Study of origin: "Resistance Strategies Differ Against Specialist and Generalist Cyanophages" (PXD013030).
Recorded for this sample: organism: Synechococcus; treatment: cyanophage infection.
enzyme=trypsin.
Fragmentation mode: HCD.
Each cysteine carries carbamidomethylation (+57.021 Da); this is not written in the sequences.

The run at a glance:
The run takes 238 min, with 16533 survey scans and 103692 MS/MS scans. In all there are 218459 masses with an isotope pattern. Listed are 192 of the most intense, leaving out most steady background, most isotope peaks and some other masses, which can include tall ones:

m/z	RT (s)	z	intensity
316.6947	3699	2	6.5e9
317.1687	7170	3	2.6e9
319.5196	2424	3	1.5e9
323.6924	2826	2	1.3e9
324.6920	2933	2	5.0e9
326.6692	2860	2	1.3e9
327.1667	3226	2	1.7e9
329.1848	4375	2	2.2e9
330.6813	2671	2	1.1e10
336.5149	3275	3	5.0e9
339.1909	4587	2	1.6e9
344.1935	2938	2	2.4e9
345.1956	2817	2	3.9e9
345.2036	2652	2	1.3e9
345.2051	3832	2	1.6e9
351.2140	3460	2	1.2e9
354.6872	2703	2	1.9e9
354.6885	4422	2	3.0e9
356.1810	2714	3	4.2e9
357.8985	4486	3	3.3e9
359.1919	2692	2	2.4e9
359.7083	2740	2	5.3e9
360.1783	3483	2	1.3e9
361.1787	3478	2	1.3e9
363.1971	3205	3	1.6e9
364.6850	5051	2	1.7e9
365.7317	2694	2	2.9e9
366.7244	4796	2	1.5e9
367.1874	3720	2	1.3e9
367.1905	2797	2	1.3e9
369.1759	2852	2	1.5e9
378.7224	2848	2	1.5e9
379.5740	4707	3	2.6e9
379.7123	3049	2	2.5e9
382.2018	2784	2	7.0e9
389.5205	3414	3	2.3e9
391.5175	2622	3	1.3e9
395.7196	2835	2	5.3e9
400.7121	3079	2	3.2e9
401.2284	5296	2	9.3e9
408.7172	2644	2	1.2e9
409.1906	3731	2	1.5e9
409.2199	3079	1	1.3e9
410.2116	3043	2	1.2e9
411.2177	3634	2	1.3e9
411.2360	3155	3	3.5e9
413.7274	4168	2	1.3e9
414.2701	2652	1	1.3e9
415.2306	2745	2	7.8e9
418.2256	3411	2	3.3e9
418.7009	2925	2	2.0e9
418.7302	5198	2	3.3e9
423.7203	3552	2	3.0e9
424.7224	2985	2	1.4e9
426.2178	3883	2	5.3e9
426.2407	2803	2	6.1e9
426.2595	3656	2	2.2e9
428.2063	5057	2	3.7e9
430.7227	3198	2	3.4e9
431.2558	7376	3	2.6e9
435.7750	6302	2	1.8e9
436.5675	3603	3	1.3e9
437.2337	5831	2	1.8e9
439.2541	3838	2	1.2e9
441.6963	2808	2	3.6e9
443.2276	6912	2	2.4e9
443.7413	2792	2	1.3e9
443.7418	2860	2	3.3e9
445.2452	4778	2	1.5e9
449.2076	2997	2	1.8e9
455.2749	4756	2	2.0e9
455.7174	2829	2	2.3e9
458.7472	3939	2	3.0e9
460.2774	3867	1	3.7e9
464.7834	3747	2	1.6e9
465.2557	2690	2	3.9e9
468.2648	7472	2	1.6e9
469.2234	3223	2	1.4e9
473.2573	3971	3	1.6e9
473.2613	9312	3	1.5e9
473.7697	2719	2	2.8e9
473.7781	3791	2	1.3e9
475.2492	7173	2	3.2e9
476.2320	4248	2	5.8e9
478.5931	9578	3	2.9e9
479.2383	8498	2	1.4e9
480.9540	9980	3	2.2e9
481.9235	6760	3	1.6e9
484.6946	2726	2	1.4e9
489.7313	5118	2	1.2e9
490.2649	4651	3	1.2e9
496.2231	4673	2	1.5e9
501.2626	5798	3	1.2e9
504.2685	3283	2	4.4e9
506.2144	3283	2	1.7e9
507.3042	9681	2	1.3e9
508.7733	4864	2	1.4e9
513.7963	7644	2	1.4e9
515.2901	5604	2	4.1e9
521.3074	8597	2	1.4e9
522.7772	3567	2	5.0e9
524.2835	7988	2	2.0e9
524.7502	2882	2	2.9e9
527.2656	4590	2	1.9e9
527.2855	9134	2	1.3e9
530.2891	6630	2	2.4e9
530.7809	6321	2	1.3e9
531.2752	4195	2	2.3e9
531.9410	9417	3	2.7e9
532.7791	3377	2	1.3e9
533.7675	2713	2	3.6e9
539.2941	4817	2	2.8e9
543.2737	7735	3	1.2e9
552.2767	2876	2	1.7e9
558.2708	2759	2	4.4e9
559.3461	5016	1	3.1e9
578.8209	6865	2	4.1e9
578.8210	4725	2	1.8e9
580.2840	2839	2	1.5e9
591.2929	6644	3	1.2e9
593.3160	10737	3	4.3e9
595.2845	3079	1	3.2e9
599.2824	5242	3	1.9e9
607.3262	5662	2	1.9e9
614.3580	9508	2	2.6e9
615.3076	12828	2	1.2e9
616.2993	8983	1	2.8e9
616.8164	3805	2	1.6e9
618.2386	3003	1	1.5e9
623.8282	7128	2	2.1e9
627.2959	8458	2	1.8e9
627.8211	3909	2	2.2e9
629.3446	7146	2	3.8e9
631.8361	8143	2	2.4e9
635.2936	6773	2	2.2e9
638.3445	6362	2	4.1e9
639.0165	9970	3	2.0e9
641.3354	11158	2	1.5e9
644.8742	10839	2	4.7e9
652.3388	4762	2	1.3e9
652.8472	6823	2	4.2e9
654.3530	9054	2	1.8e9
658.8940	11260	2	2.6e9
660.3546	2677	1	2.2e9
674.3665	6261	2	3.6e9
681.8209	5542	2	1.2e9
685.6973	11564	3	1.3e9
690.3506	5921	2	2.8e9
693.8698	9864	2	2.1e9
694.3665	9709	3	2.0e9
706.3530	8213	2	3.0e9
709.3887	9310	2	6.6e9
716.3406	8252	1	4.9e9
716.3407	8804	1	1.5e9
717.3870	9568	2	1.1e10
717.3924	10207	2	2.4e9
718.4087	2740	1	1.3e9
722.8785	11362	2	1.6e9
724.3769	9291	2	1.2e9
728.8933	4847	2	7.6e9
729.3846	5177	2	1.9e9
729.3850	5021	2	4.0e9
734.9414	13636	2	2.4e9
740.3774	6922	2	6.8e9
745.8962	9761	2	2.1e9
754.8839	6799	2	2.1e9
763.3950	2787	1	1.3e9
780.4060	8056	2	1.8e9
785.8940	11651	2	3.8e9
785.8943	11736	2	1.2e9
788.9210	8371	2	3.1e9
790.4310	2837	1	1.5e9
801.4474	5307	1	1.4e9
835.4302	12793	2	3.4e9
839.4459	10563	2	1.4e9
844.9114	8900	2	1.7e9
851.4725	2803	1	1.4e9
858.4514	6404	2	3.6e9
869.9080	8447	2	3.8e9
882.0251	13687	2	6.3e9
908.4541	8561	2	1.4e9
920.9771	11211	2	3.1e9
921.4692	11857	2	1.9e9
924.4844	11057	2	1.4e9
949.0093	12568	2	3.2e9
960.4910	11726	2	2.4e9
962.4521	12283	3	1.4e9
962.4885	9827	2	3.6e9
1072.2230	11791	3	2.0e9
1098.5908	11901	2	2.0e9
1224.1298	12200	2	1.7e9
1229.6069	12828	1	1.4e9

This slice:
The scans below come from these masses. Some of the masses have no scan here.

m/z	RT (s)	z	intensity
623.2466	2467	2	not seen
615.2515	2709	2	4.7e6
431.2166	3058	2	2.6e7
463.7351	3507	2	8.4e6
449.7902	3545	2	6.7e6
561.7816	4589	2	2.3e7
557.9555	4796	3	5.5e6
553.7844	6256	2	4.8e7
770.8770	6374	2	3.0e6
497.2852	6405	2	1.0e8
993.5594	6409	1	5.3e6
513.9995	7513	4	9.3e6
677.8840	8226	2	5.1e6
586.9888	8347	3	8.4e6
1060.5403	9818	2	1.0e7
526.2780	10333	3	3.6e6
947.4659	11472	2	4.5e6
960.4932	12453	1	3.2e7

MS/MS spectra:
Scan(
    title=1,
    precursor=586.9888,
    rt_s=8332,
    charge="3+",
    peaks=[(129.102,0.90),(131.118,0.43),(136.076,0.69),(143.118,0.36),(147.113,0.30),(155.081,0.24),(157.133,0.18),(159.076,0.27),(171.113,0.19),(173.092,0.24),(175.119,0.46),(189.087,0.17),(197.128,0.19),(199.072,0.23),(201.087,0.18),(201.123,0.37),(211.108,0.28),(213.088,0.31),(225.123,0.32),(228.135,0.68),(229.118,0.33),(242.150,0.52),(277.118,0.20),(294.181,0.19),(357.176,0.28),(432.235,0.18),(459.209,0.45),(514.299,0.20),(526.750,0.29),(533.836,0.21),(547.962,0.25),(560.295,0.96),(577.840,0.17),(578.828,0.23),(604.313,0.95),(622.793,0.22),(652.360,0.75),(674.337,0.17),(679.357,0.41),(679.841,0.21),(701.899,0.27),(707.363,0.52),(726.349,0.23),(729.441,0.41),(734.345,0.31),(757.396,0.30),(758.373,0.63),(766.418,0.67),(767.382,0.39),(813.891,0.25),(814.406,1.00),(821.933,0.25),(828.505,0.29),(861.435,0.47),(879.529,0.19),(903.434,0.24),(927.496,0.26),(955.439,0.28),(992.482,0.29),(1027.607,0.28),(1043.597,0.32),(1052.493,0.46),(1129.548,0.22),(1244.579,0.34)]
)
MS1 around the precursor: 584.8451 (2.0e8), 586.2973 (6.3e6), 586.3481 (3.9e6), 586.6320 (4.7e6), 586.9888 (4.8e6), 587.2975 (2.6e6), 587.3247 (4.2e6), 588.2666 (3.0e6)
Labelled peaks: y1 +R (175.12), y6 (729.44), y7 +V (828.51), y9 +AQ (1027.61), y9++ (514.30), y10++ +E (578.83), y11++ +F (652.36), y12++ +V (701.90), y13++ +E (766.42), b2 +VQ (228.14), b3 +E (357.18), y14-NH3++ (821.93), b2-NH3 (211.11)
Leading candidate: VQEVFEAQVNQALKR 99%
Looks chimeric with: RFQQFPGMYPTMAGK/3 at m/z 586.95, with y1 (147.11), b3 (432.24), b4 (560.30), y6 (604.31), b5 (707.36), y7 (767.38), b7 (861.44), y9 (955.44), b8 (992.48), y10 (1052.49)

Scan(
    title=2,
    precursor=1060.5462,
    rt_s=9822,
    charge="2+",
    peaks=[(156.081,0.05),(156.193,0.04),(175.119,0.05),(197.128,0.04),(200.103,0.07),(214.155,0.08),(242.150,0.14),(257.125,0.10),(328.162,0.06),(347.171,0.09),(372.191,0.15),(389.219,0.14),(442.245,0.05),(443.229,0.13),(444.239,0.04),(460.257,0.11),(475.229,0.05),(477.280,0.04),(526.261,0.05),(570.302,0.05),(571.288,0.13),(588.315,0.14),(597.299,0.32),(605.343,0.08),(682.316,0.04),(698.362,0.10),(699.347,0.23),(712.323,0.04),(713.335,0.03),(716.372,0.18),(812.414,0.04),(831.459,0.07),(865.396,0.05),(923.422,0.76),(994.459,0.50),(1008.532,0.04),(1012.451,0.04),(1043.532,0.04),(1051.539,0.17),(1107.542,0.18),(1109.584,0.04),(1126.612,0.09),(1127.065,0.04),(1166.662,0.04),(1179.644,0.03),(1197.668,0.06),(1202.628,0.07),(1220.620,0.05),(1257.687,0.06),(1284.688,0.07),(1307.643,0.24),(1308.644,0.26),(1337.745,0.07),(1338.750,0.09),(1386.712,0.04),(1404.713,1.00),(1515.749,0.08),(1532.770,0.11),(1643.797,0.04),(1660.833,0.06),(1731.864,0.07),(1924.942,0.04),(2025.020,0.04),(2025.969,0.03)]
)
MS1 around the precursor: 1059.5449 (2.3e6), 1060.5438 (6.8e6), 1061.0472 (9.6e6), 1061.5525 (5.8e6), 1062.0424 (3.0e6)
Labelled peaks: y1 +R (175.12), y4 +YTS (526.26), y5 +A (597.30), y6 +N[Deamidated] (712.32), y9 +PGG (923.42), y10 +A (994.46), y11 +I (1107.54), y12 +L (1220.62), y14 +PS (1404.71), y15 +Q (1532.77), y16 +Q (1660.83), y17 +A (1731.86), b2 +QL (242.15), b3 +F (389.22), b4 +A (460.26), b5 +Q (588.32), b6 +Q (716.37), b11 (1197.67), y14-H2O (1386.71), y15-NH3 (1515.75), y16-NH3 (1643.80), b3-NH3 (372.19), b4-H2O (442.25), b4-NH3 (443.23), b5-H2O (570.30), b5-NH3 (571.29), b6-H2O (698.36), b6-NH3 (699.35), b11-H2O (1179.64), a2 (214.16), prec-H2O++ (1051.54), internal-AQ (200.10), internal-QQ (257.13), internal-AQQ (328.16), internal-FAQ (347.17), internal-FAQQ (475.23)
Leading candidate: QLFAQQPSLIAPGGN[Deamidated]AYTSR 99%

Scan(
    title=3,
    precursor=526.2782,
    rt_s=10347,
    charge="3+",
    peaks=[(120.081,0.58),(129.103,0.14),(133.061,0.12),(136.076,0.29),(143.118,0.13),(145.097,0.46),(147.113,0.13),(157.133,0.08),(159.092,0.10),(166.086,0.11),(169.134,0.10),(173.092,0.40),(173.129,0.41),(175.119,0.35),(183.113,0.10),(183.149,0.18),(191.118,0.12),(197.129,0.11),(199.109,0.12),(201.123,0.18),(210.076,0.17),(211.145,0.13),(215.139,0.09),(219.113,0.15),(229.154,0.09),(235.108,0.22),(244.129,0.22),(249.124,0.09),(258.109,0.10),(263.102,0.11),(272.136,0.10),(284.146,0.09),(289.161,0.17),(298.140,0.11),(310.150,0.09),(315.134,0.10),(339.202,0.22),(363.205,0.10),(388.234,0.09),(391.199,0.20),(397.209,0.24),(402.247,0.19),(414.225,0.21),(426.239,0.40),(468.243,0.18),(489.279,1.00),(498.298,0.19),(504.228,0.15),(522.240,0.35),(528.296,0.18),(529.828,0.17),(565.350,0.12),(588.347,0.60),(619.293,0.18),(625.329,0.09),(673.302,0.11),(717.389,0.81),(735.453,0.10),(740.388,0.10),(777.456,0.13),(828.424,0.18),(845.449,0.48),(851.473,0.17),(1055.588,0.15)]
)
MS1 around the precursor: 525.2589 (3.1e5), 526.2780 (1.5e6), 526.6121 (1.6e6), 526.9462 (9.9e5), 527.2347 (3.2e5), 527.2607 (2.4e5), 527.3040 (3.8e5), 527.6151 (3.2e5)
Labelled peaks: y1 +R (175.12), y2 +N (289.16), y3 +I (402.25), y4 +S (489.28), y5 +V (588.35), y6 +E (717.39), y7 +Q (845.45), y9 +PL (1055.59), y9++ (528.30), b2 +TA (173.09), b3 +A (244.13), b4 +F (391.20), b5 +M (522.24), b6 +P (619.29), y2-NH3 (272.14), y7-NH3 (828.42), y7-H2O++ (414.23), b5-H2O (504.23), a2 (145.10), a4 (363.21), internal-SI-CO (173.13), internal-SI-H2O (183.11), internal-PL-CO (183.15), internal-AF-CO (191.12), internal-SI (201.12), internal-PL (211.15), internal-AF (219.11), internal-QE (258.11), internal-PLQ (339.20), internal-PLQE (468.24), F immonium (120.08)
Leading candidate: TAAFMPLQEVSINR 99%

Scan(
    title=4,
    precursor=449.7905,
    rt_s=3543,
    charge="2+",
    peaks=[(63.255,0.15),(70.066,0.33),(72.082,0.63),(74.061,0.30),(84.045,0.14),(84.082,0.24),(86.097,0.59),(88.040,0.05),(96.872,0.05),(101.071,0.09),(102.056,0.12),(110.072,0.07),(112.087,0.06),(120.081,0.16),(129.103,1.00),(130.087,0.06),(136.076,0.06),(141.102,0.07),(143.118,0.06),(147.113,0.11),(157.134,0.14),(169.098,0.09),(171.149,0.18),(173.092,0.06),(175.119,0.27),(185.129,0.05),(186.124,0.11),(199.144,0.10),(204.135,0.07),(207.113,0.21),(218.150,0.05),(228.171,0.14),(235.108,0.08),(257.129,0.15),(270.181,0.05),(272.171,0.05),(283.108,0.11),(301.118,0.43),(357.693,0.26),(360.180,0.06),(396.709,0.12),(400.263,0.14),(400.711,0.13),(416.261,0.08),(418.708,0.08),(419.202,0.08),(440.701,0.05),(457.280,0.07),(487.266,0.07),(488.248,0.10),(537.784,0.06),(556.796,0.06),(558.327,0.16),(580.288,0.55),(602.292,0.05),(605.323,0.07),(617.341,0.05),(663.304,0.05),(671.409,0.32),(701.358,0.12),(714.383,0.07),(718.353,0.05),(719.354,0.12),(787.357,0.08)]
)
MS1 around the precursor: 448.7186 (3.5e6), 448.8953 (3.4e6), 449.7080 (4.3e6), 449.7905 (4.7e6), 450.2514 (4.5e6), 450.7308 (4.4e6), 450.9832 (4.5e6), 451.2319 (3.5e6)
Labelled peaks: y1 +K (147.11), y2 +G (204.14), y5 +GPV (457.28), y6 +T (558.33), y7 +I (671.41), b2 +VK (228.17), y1-H2O (129.10), y1-NH3 (130.09), y2-H2O (186.12), P immonium (70.07), V immonium (72.08), T immonium (74.06), K-NH3 immonium (84.08), L/I immonium (86.10)
Leading candidate: VKITGPVGK 99%

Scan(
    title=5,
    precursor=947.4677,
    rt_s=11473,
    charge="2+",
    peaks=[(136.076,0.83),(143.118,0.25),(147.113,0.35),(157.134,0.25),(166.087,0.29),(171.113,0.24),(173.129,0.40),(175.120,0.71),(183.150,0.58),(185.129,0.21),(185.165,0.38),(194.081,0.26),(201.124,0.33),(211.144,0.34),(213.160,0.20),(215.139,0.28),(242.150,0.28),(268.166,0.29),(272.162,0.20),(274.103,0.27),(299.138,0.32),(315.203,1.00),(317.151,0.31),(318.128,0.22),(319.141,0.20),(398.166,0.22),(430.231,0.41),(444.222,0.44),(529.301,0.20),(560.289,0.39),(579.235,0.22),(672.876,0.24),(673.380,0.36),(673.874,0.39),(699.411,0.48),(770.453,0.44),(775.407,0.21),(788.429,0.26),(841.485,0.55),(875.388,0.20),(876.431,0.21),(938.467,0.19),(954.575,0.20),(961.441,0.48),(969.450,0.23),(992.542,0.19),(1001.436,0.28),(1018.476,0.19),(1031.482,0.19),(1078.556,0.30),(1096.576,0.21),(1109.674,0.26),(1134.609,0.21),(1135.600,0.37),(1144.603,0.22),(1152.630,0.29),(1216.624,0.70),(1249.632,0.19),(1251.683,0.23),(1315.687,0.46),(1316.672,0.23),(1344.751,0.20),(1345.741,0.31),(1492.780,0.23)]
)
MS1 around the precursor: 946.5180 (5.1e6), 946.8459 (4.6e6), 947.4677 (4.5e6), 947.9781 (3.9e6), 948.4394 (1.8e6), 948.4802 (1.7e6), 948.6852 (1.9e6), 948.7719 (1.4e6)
Labelled peaks: y1 +K (147.11), y3 +PA (315.20), y4 +D (430.23), y5 +V (529.30), y7 +GI (699.41), y8 +A (770.45), y9 +A (841.49), y10 +L (954.58), y12 +DM[Oxidation] (1216.62), y13 +V (1315.69), y17++ (876.43), b6 (579.24), y2-NH3 (201.12), y12-CH4SO (1152.63), b5-H2O (398.17), prec-H2O++ (938.47), internal-AGI (242.15), internal-TGD (274.10), Y immonium (136.08)
Leading candidate: AATGDYVDM[Oxidation]LAAGIVDPAK 99%

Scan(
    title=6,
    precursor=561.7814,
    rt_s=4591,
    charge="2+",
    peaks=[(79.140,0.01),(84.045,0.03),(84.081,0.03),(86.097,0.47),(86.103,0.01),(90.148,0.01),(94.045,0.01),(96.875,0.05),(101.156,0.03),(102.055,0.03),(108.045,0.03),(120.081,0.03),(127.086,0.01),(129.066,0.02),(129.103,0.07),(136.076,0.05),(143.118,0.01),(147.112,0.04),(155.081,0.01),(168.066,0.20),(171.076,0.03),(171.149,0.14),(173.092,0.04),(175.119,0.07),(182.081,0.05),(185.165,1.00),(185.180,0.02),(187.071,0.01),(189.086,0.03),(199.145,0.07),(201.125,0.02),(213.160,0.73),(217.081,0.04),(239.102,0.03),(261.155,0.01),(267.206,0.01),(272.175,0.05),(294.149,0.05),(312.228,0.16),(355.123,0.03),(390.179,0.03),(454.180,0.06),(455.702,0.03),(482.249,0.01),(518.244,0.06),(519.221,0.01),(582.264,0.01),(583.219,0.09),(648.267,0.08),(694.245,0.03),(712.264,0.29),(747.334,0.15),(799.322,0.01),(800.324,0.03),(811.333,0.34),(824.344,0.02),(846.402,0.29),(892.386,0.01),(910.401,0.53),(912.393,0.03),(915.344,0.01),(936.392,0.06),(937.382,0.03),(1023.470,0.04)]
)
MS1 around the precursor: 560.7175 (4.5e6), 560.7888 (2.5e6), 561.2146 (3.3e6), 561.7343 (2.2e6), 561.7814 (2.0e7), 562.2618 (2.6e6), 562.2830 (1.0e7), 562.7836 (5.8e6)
Labelled peaks: y1 +K (147.11), y2 +M[Oxidation] (294.15), y3 +C (454.18), y4 +E (583.22), y5 +E (712.26), y6 +V (811.33), y7 +V (910.40), y7++ (455.70), b2 +VI (213.16), b3 +V (312.23), y1-H2O (129.10), y3-CH4SO (390.18), y4-CH4SO (519.22), y5-CH4SO (648.27), y5-H2O (694.25), y6-CH4SO (747.33), y7-CH4SO (846.40), y7-H2O (892.39), a2 (185.17), internal-VV-CO (171.15), internal-VV (199.15), E-H2O immonium (84.05), K-NH3 immonium (84.08), L/I immonium (86.10), E immonium (102.06)
Leading candidate: VIVVEECM[Oxidation]K 99%

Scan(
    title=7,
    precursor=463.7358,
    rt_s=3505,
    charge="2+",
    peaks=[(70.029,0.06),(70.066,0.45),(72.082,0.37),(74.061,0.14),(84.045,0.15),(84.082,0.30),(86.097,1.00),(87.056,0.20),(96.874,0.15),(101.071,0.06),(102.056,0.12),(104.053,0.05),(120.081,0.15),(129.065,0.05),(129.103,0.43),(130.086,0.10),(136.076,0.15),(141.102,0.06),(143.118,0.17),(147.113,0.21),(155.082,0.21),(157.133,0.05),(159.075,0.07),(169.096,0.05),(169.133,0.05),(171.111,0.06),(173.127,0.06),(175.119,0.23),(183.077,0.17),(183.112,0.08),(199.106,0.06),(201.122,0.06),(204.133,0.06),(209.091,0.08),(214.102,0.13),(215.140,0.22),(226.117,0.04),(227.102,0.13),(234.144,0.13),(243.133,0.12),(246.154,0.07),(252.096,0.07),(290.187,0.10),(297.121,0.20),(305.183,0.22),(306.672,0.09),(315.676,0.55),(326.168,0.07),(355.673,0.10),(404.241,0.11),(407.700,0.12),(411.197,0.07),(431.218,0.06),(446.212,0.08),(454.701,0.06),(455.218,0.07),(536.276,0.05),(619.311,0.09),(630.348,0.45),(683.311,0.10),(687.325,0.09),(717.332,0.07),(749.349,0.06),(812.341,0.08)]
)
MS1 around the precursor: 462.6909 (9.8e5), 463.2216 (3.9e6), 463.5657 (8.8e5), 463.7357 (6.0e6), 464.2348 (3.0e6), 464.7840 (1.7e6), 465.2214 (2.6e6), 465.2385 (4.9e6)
Labelled peaks: y1 +K (147.11), y2 +S (234.14), y3 +A (305.18), y6 +PEV (630.35), y6++ (315.68), b2 +[Gln->pyro-Glu]-QA (183.08), b3 +N (297.12), y1-H2O (129.10), y1-NH3 (130.09), y6-H2O++ (306.67), a1 (84.05), a2 (155.08), prec-NH3++ (455.22), P immonium (70.07), V immonium (72.08), K-NH3 immonium (84.08), N immonium (87.06), Q immonium (101.07), E immonium (102.06)
Leading candidate: [Gln->pyro-Glu]-QANPEVASK 98%

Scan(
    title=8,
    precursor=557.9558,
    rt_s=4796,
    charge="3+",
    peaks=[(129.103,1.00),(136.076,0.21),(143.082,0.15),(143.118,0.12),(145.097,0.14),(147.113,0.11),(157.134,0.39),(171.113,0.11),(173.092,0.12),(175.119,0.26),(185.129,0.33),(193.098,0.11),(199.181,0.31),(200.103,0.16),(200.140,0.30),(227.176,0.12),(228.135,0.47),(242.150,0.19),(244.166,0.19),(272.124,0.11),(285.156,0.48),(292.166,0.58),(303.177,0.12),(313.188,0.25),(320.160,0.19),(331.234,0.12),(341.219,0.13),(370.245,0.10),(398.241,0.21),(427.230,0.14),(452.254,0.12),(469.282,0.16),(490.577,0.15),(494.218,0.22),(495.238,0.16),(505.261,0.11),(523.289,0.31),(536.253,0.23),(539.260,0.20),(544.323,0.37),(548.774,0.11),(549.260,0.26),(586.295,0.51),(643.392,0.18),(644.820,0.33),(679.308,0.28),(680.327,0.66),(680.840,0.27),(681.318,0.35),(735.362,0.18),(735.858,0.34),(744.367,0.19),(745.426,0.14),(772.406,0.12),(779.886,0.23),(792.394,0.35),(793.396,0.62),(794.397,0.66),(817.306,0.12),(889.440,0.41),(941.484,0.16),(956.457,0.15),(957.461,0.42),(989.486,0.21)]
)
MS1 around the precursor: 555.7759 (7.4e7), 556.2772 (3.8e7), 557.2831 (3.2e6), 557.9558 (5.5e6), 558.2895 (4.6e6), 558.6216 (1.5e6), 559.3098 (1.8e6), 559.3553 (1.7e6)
Labelled peaks: y1 +K (147.11), y2 +P (244.17), y5 +SGR (544.32), y6 +V (643.39), y9 +GCE (989.49), y12++ +GLE (644.82), y14++ +QA (744.37), y15++ +A (779.89), b2 +LA (185.13), b3 +Q (313.19), y1-H2O (129.10), y14-H2O++ (735.36), y14-NH3++ (735.86), a2 (157.13), internal-AGL (242.15)
Leading candidate: LAQAGLEGCEVSGRPK 99%

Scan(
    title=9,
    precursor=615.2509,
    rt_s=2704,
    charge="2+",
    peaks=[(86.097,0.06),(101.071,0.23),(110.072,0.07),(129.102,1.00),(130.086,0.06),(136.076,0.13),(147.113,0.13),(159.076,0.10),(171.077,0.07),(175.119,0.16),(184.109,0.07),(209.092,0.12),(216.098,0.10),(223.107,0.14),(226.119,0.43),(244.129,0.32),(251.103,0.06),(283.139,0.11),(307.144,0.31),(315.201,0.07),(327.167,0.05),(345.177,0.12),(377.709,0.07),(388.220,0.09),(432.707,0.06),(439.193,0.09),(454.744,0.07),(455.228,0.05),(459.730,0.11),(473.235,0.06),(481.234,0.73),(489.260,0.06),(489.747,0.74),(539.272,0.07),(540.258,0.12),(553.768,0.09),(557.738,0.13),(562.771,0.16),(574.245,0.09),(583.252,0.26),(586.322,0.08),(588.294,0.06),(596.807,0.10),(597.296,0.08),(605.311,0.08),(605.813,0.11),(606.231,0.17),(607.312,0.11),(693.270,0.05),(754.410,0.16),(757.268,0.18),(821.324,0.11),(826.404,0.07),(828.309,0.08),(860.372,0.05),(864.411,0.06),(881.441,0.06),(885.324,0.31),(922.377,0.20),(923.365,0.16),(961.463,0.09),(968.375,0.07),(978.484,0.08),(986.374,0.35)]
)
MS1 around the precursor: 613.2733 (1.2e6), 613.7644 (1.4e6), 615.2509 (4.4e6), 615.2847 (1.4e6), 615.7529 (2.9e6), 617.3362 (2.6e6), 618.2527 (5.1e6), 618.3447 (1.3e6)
Labelled peaks: y1 +K (147.11), y2 +C (307.14), y6 (757.27), y7 +A (828.31), y8 +G (885.32), y9 +T (986.37), y10++ +K (557.74), b2 +DK (244.13), b3 +T (345.18), b5 +GA (473.24), b9 (923.37), y1-H2O (129.10), y1-NH3 (130.09), y6-CH4SO (693.27), y8-CH4SO (821.32), y9-CH4SO (922.38), b2-H2O (226.12), b3-H2O (327.17), b5-H2O (455.23), prec-CH4SO++ (583.25)
Leading candidate: DKTGAGMM[Oxidation]DCK 60% / DKTGAGM[Oxidation]MDCK 40%
Positional isomers that this scan does not fully resolve.

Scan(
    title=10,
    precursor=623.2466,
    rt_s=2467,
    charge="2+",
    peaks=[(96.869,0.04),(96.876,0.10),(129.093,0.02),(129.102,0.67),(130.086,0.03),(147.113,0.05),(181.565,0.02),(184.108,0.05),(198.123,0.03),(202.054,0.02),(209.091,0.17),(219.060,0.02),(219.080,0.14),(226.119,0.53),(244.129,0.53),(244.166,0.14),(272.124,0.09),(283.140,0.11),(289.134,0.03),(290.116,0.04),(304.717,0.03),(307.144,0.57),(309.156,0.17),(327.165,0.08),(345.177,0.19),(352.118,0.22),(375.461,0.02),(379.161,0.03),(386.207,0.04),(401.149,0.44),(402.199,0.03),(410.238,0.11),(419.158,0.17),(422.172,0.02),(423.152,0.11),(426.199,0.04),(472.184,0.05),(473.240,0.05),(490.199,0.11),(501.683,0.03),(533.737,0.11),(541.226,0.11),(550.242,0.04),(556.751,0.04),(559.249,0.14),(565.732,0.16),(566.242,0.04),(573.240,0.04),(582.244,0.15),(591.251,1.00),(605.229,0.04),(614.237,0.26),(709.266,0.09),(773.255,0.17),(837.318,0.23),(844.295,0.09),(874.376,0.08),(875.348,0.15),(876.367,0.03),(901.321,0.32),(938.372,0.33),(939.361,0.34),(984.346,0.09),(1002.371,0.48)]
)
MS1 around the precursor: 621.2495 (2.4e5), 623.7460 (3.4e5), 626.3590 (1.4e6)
Labelled peaks: y1 +K (147.11), y2 +C (307.14), y3 +D (422.17), y6 +GM[Oxidation]M[Oxidation] (773.26), y7 +A (844.30), y8 +G (901.32), y9 +T (1002.37), y9++ (501.68), y10++ +K (565.73), b2 +DK (244.13), b3 +T (345.18), b4 +G (402.20), b5 +A (473.24), b9 (939.36), y1-H2O (129.10), y1-NH3 (130.09), y2-H2O (289.13), y2-NH3 (290.12), y6-CH4SO (709.27), y8-CH4SO (837.32), y9-CH4SO (938.37), y9-H2O (984.35), y10-CH4SO++ (533.74), b2-H2O (226.12), b3-H2O (327.17), prec-CH4SO++ (591.25), prec-H2O++ (614.24)
Leading candidate: DKTGAGM[Oxidation]M[Oxidation]DCK 90%

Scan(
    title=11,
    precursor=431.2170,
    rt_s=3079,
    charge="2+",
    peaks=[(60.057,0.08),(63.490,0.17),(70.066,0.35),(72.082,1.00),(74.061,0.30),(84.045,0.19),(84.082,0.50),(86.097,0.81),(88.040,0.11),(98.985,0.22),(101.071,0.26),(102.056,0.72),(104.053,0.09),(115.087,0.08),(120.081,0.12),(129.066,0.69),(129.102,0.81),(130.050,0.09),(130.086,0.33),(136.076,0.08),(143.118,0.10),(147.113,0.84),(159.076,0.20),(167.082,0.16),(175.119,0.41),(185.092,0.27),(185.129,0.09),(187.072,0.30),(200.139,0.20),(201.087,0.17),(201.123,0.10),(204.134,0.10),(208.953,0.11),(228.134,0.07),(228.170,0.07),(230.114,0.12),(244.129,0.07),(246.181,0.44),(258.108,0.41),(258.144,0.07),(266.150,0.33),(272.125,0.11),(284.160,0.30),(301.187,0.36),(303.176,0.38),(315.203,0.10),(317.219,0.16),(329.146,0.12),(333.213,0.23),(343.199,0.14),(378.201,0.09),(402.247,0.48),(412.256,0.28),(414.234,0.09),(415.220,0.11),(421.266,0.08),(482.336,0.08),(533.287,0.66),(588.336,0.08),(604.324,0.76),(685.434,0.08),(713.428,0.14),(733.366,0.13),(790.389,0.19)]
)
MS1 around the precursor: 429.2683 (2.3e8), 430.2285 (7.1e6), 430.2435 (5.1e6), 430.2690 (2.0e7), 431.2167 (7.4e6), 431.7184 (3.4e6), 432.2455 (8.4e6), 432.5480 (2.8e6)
Labelled peaks: y1 +R (175.12), y2 +Q (303.18), y3 +V (402.25), y4 +M (533.29), y5 +A (604.32), y6 +E (733.37), y7 +G (790.39), b2 +AG (129.07), b3 +E (258.11), b4 +A (329.15), a2 (101.07), a3 (230.11), V immonium (72.08), E-H2O immonium (84.05), E immonium (102.06), M immonium (104.05)
Leading candidate: AGEAMVQR 99%

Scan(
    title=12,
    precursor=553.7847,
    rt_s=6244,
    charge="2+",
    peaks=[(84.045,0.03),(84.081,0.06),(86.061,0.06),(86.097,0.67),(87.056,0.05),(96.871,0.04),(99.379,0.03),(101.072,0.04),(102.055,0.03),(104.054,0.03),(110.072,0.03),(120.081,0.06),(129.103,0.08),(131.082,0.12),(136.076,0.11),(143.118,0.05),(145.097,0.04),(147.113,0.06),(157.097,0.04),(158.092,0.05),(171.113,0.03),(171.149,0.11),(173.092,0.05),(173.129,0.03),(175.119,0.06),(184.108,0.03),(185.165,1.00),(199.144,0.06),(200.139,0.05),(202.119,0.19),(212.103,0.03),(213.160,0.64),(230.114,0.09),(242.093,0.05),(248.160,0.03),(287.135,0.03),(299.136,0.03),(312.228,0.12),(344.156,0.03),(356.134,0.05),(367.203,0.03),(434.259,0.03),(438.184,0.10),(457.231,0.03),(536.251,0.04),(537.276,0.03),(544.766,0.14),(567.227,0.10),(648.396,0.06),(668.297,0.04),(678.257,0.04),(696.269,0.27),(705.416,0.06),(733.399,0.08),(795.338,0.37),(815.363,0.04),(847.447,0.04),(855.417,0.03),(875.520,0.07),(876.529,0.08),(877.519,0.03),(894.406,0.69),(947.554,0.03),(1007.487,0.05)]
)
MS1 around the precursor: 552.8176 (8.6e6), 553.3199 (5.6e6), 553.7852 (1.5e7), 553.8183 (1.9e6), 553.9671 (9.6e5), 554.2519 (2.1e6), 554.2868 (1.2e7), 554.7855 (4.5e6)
Compared with scan 6, the neutral mass is about 15.99 Da lighter. Recurring here: scan 6's b2, b3 and y1. Moved by the same mass: scan 6's y3 to 438.18, y4 to 567.23, y5 to 696.27, y6 to 795.34, y7 to 894.41.
Labelled peaks: y1 +K (147.11), y3 +CM (438.18), y4 +E (567.23), y5 +E (696.27), y6 +V (795.34), y7 +V (894.41), y8 +I (1007.49), b2 +VI (213.16), b3 +V (312.23), y1-H2O (129.10), y5-H2O (678.26), a2 (185.17), internal-VV-CO (171.15), internal-VV (199.14), internal-VVEE (457.23), E-H2O immonium (84.05), K-NH3 immonium (84.08), L/I immonium (86.10), E immonium (102.06), M immonium (104.05)
Leading candidate: VIVVEECMK 99%

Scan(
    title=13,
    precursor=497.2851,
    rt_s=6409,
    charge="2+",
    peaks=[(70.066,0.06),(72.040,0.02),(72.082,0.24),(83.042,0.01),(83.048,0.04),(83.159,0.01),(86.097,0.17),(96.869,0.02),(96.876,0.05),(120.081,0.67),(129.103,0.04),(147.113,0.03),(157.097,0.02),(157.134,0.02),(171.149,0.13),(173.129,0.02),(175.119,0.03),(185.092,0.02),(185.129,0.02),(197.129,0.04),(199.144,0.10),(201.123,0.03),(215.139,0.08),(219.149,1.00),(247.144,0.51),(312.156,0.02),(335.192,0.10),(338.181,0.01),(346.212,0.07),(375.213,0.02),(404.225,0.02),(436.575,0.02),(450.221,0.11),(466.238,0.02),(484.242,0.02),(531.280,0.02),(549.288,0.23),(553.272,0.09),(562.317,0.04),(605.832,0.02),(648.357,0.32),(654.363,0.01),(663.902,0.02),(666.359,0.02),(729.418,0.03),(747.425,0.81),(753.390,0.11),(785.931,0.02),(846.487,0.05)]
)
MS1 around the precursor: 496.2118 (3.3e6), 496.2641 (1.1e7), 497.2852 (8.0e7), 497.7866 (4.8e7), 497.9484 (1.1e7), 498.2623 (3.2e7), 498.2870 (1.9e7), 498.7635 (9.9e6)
Labelled peaks: y1 +K (147.11), y3 +ST (335.19), y4 +D (450.22), y5 +V (549.29), y6 +V (648.36), y7 +V (747.43), y8 +V (846.49), b2 +FV (247.14), b3 +V (346.21), y1-H2O (129.10), y5-H2O (531.28), y7-H2O (729.42), a2 (219.15), internal-VV-CO (171.15), internal-VV (199.14), V immonium (72.08), F immonium (120.08)
Leading candidate: FVVVVDSTK 99%
Looks chimeric with: EISLSQYR/2 at m/z 498.26, with y1 (175.12), y2 (338.18), y3 (466.24), y4 (553.27), y5 (666.36), y6 (753.39)

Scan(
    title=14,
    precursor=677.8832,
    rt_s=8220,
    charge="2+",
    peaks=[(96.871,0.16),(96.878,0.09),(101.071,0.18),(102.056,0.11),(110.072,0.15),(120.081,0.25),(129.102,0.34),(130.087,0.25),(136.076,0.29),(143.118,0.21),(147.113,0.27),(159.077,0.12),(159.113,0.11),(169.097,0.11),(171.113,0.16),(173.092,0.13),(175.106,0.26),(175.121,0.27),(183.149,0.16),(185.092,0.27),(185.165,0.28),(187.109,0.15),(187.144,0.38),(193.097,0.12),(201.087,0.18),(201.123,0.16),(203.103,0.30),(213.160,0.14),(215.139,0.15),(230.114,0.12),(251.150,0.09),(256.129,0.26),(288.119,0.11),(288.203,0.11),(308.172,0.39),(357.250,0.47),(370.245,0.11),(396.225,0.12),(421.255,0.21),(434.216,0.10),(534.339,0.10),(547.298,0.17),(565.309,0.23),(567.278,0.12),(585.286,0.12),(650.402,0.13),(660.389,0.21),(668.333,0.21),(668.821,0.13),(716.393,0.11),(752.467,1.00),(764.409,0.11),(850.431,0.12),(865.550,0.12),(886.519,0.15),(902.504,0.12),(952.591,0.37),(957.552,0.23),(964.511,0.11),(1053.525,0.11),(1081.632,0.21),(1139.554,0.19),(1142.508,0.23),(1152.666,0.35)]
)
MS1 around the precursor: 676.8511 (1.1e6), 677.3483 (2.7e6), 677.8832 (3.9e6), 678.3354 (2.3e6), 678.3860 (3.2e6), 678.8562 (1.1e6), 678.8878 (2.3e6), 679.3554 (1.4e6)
Labelled peaks: y1 +K (147.11), y3 +PL (357.25), y7 (752.47), y8 +L (865.55), y9 +S (952.59), y10 +E (1081.63), y11 +A (1152.67), b2 +TT (203.10), y1-H2O (129.10), y1-NH3 (130.09), b2-H2O (185.09), b3-H2O (256.13), b6-H2O (585.29), a2 (175.11), internal-AES (288.12), internal-LPQG (396.23), Q immonium (101.07), E immonium (102.06)
Leading candidate: TTAESLPQGLPLK 99%

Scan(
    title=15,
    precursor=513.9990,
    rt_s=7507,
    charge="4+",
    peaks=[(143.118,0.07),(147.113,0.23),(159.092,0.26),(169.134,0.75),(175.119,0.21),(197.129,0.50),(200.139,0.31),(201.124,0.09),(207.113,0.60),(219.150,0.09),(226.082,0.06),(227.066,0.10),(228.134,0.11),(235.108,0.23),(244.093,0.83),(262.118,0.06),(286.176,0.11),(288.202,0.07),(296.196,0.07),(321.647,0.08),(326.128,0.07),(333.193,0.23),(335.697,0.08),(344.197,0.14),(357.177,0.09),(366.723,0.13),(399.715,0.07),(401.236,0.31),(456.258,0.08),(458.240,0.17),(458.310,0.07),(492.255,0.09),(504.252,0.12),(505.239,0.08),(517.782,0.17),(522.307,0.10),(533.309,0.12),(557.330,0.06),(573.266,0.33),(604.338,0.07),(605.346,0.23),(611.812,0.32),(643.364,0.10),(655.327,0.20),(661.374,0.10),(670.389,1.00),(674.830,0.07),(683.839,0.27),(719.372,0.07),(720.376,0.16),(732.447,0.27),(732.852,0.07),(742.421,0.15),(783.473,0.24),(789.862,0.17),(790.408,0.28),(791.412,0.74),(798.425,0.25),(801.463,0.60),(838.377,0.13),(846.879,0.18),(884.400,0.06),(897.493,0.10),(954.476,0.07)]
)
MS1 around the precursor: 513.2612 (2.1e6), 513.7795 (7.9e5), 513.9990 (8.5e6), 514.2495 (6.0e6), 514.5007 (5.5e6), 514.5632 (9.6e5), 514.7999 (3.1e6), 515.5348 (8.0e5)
Labelled peaks: none made
Leading candidate: no reliable match

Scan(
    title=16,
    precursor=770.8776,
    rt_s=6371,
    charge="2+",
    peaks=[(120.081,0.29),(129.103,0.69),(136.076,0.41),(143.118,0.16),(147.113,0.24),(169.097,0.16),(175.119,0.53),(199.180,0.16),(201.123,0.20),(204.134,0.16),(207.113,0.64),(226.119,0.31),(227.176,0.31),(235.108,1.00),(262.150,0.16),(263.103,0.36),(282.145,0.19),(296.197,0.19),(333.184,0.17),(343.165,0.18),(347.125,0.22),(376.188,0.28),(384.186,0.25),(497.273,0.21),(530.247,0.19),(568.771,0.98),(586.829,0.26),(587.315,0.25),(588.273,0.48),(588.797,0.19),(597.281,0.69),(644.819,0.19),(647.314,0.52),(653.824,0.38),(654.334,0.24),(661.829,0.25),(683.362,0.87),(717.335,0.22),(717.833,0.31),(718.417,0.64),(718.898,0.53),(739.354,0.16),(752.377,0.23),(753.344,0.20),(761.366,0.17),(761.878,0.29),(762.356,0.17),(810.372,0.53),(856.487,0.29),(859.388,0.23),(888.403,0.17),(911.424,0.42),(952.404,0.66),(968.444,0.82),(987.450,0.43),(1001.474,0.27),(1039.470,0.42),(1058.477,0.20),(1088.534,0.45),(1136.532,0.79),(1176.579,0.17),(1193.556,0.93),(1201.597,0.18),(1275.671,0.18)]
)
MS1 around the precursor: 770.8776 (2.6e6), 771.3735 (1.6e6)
Labelled peaks: y1 +R (175.12), y2 +S (262.15), y3 +A (333.18), y6 +GEQ (647.31), y7 +Y (810.37), y8 +T (911.42), y9 +G (968.44), y10 +A (1039.47), y11 +P (1136.53), y11++ (568.77), y12 +G (1193.56), y12++ (597.28), y13++ +L (653.82), b2 +AY (235.11), y12-H2O++ (588.27), y13-H2O++ (644.82), a2 (207.11), prec-NH3++ (762.36), internal-PA (169.10), internal-GPA (226.12), Y immonium (136.08)
Leading candidate: AYLGPAGTYGEQASR 99%

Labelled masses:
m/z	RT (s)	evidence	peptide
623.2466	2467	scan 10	DKTGAGM[Oxidation]M[Oxidation]DCK
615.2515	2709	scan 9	DKTGAGMM[Oxidation]DCK (site uncertain)
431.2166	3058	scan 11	AGEAMVQR
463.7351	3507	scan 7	[Gln->pyro-Glu]-QANPEVASK
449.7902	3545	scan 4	VKITGPVGK
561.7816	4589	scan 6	VIVVEECM[Oxidation]K
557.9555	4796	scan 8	LAQAGLEGCEVSGRPK
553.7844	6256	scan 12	VIVVEECMK
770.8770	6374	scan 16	AYLGPAGTYGEQASR
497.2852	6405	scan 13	FVVVVDSTK
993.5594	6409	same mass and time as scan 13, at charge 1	FVVVVDSTK
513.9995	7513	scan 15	unknown
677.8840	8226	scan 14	TTAESLPQGLPLK
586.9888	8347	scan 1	VQEVFEAQVNQALKR
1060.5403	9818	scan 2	QLFAQQPSLIAPGGN[Deamidated]AYTSR
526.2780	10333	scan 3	TAAFMPLQEVSINR
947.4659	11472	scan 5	AATGDYVDM[Oxidation]LAAGIVDPAK
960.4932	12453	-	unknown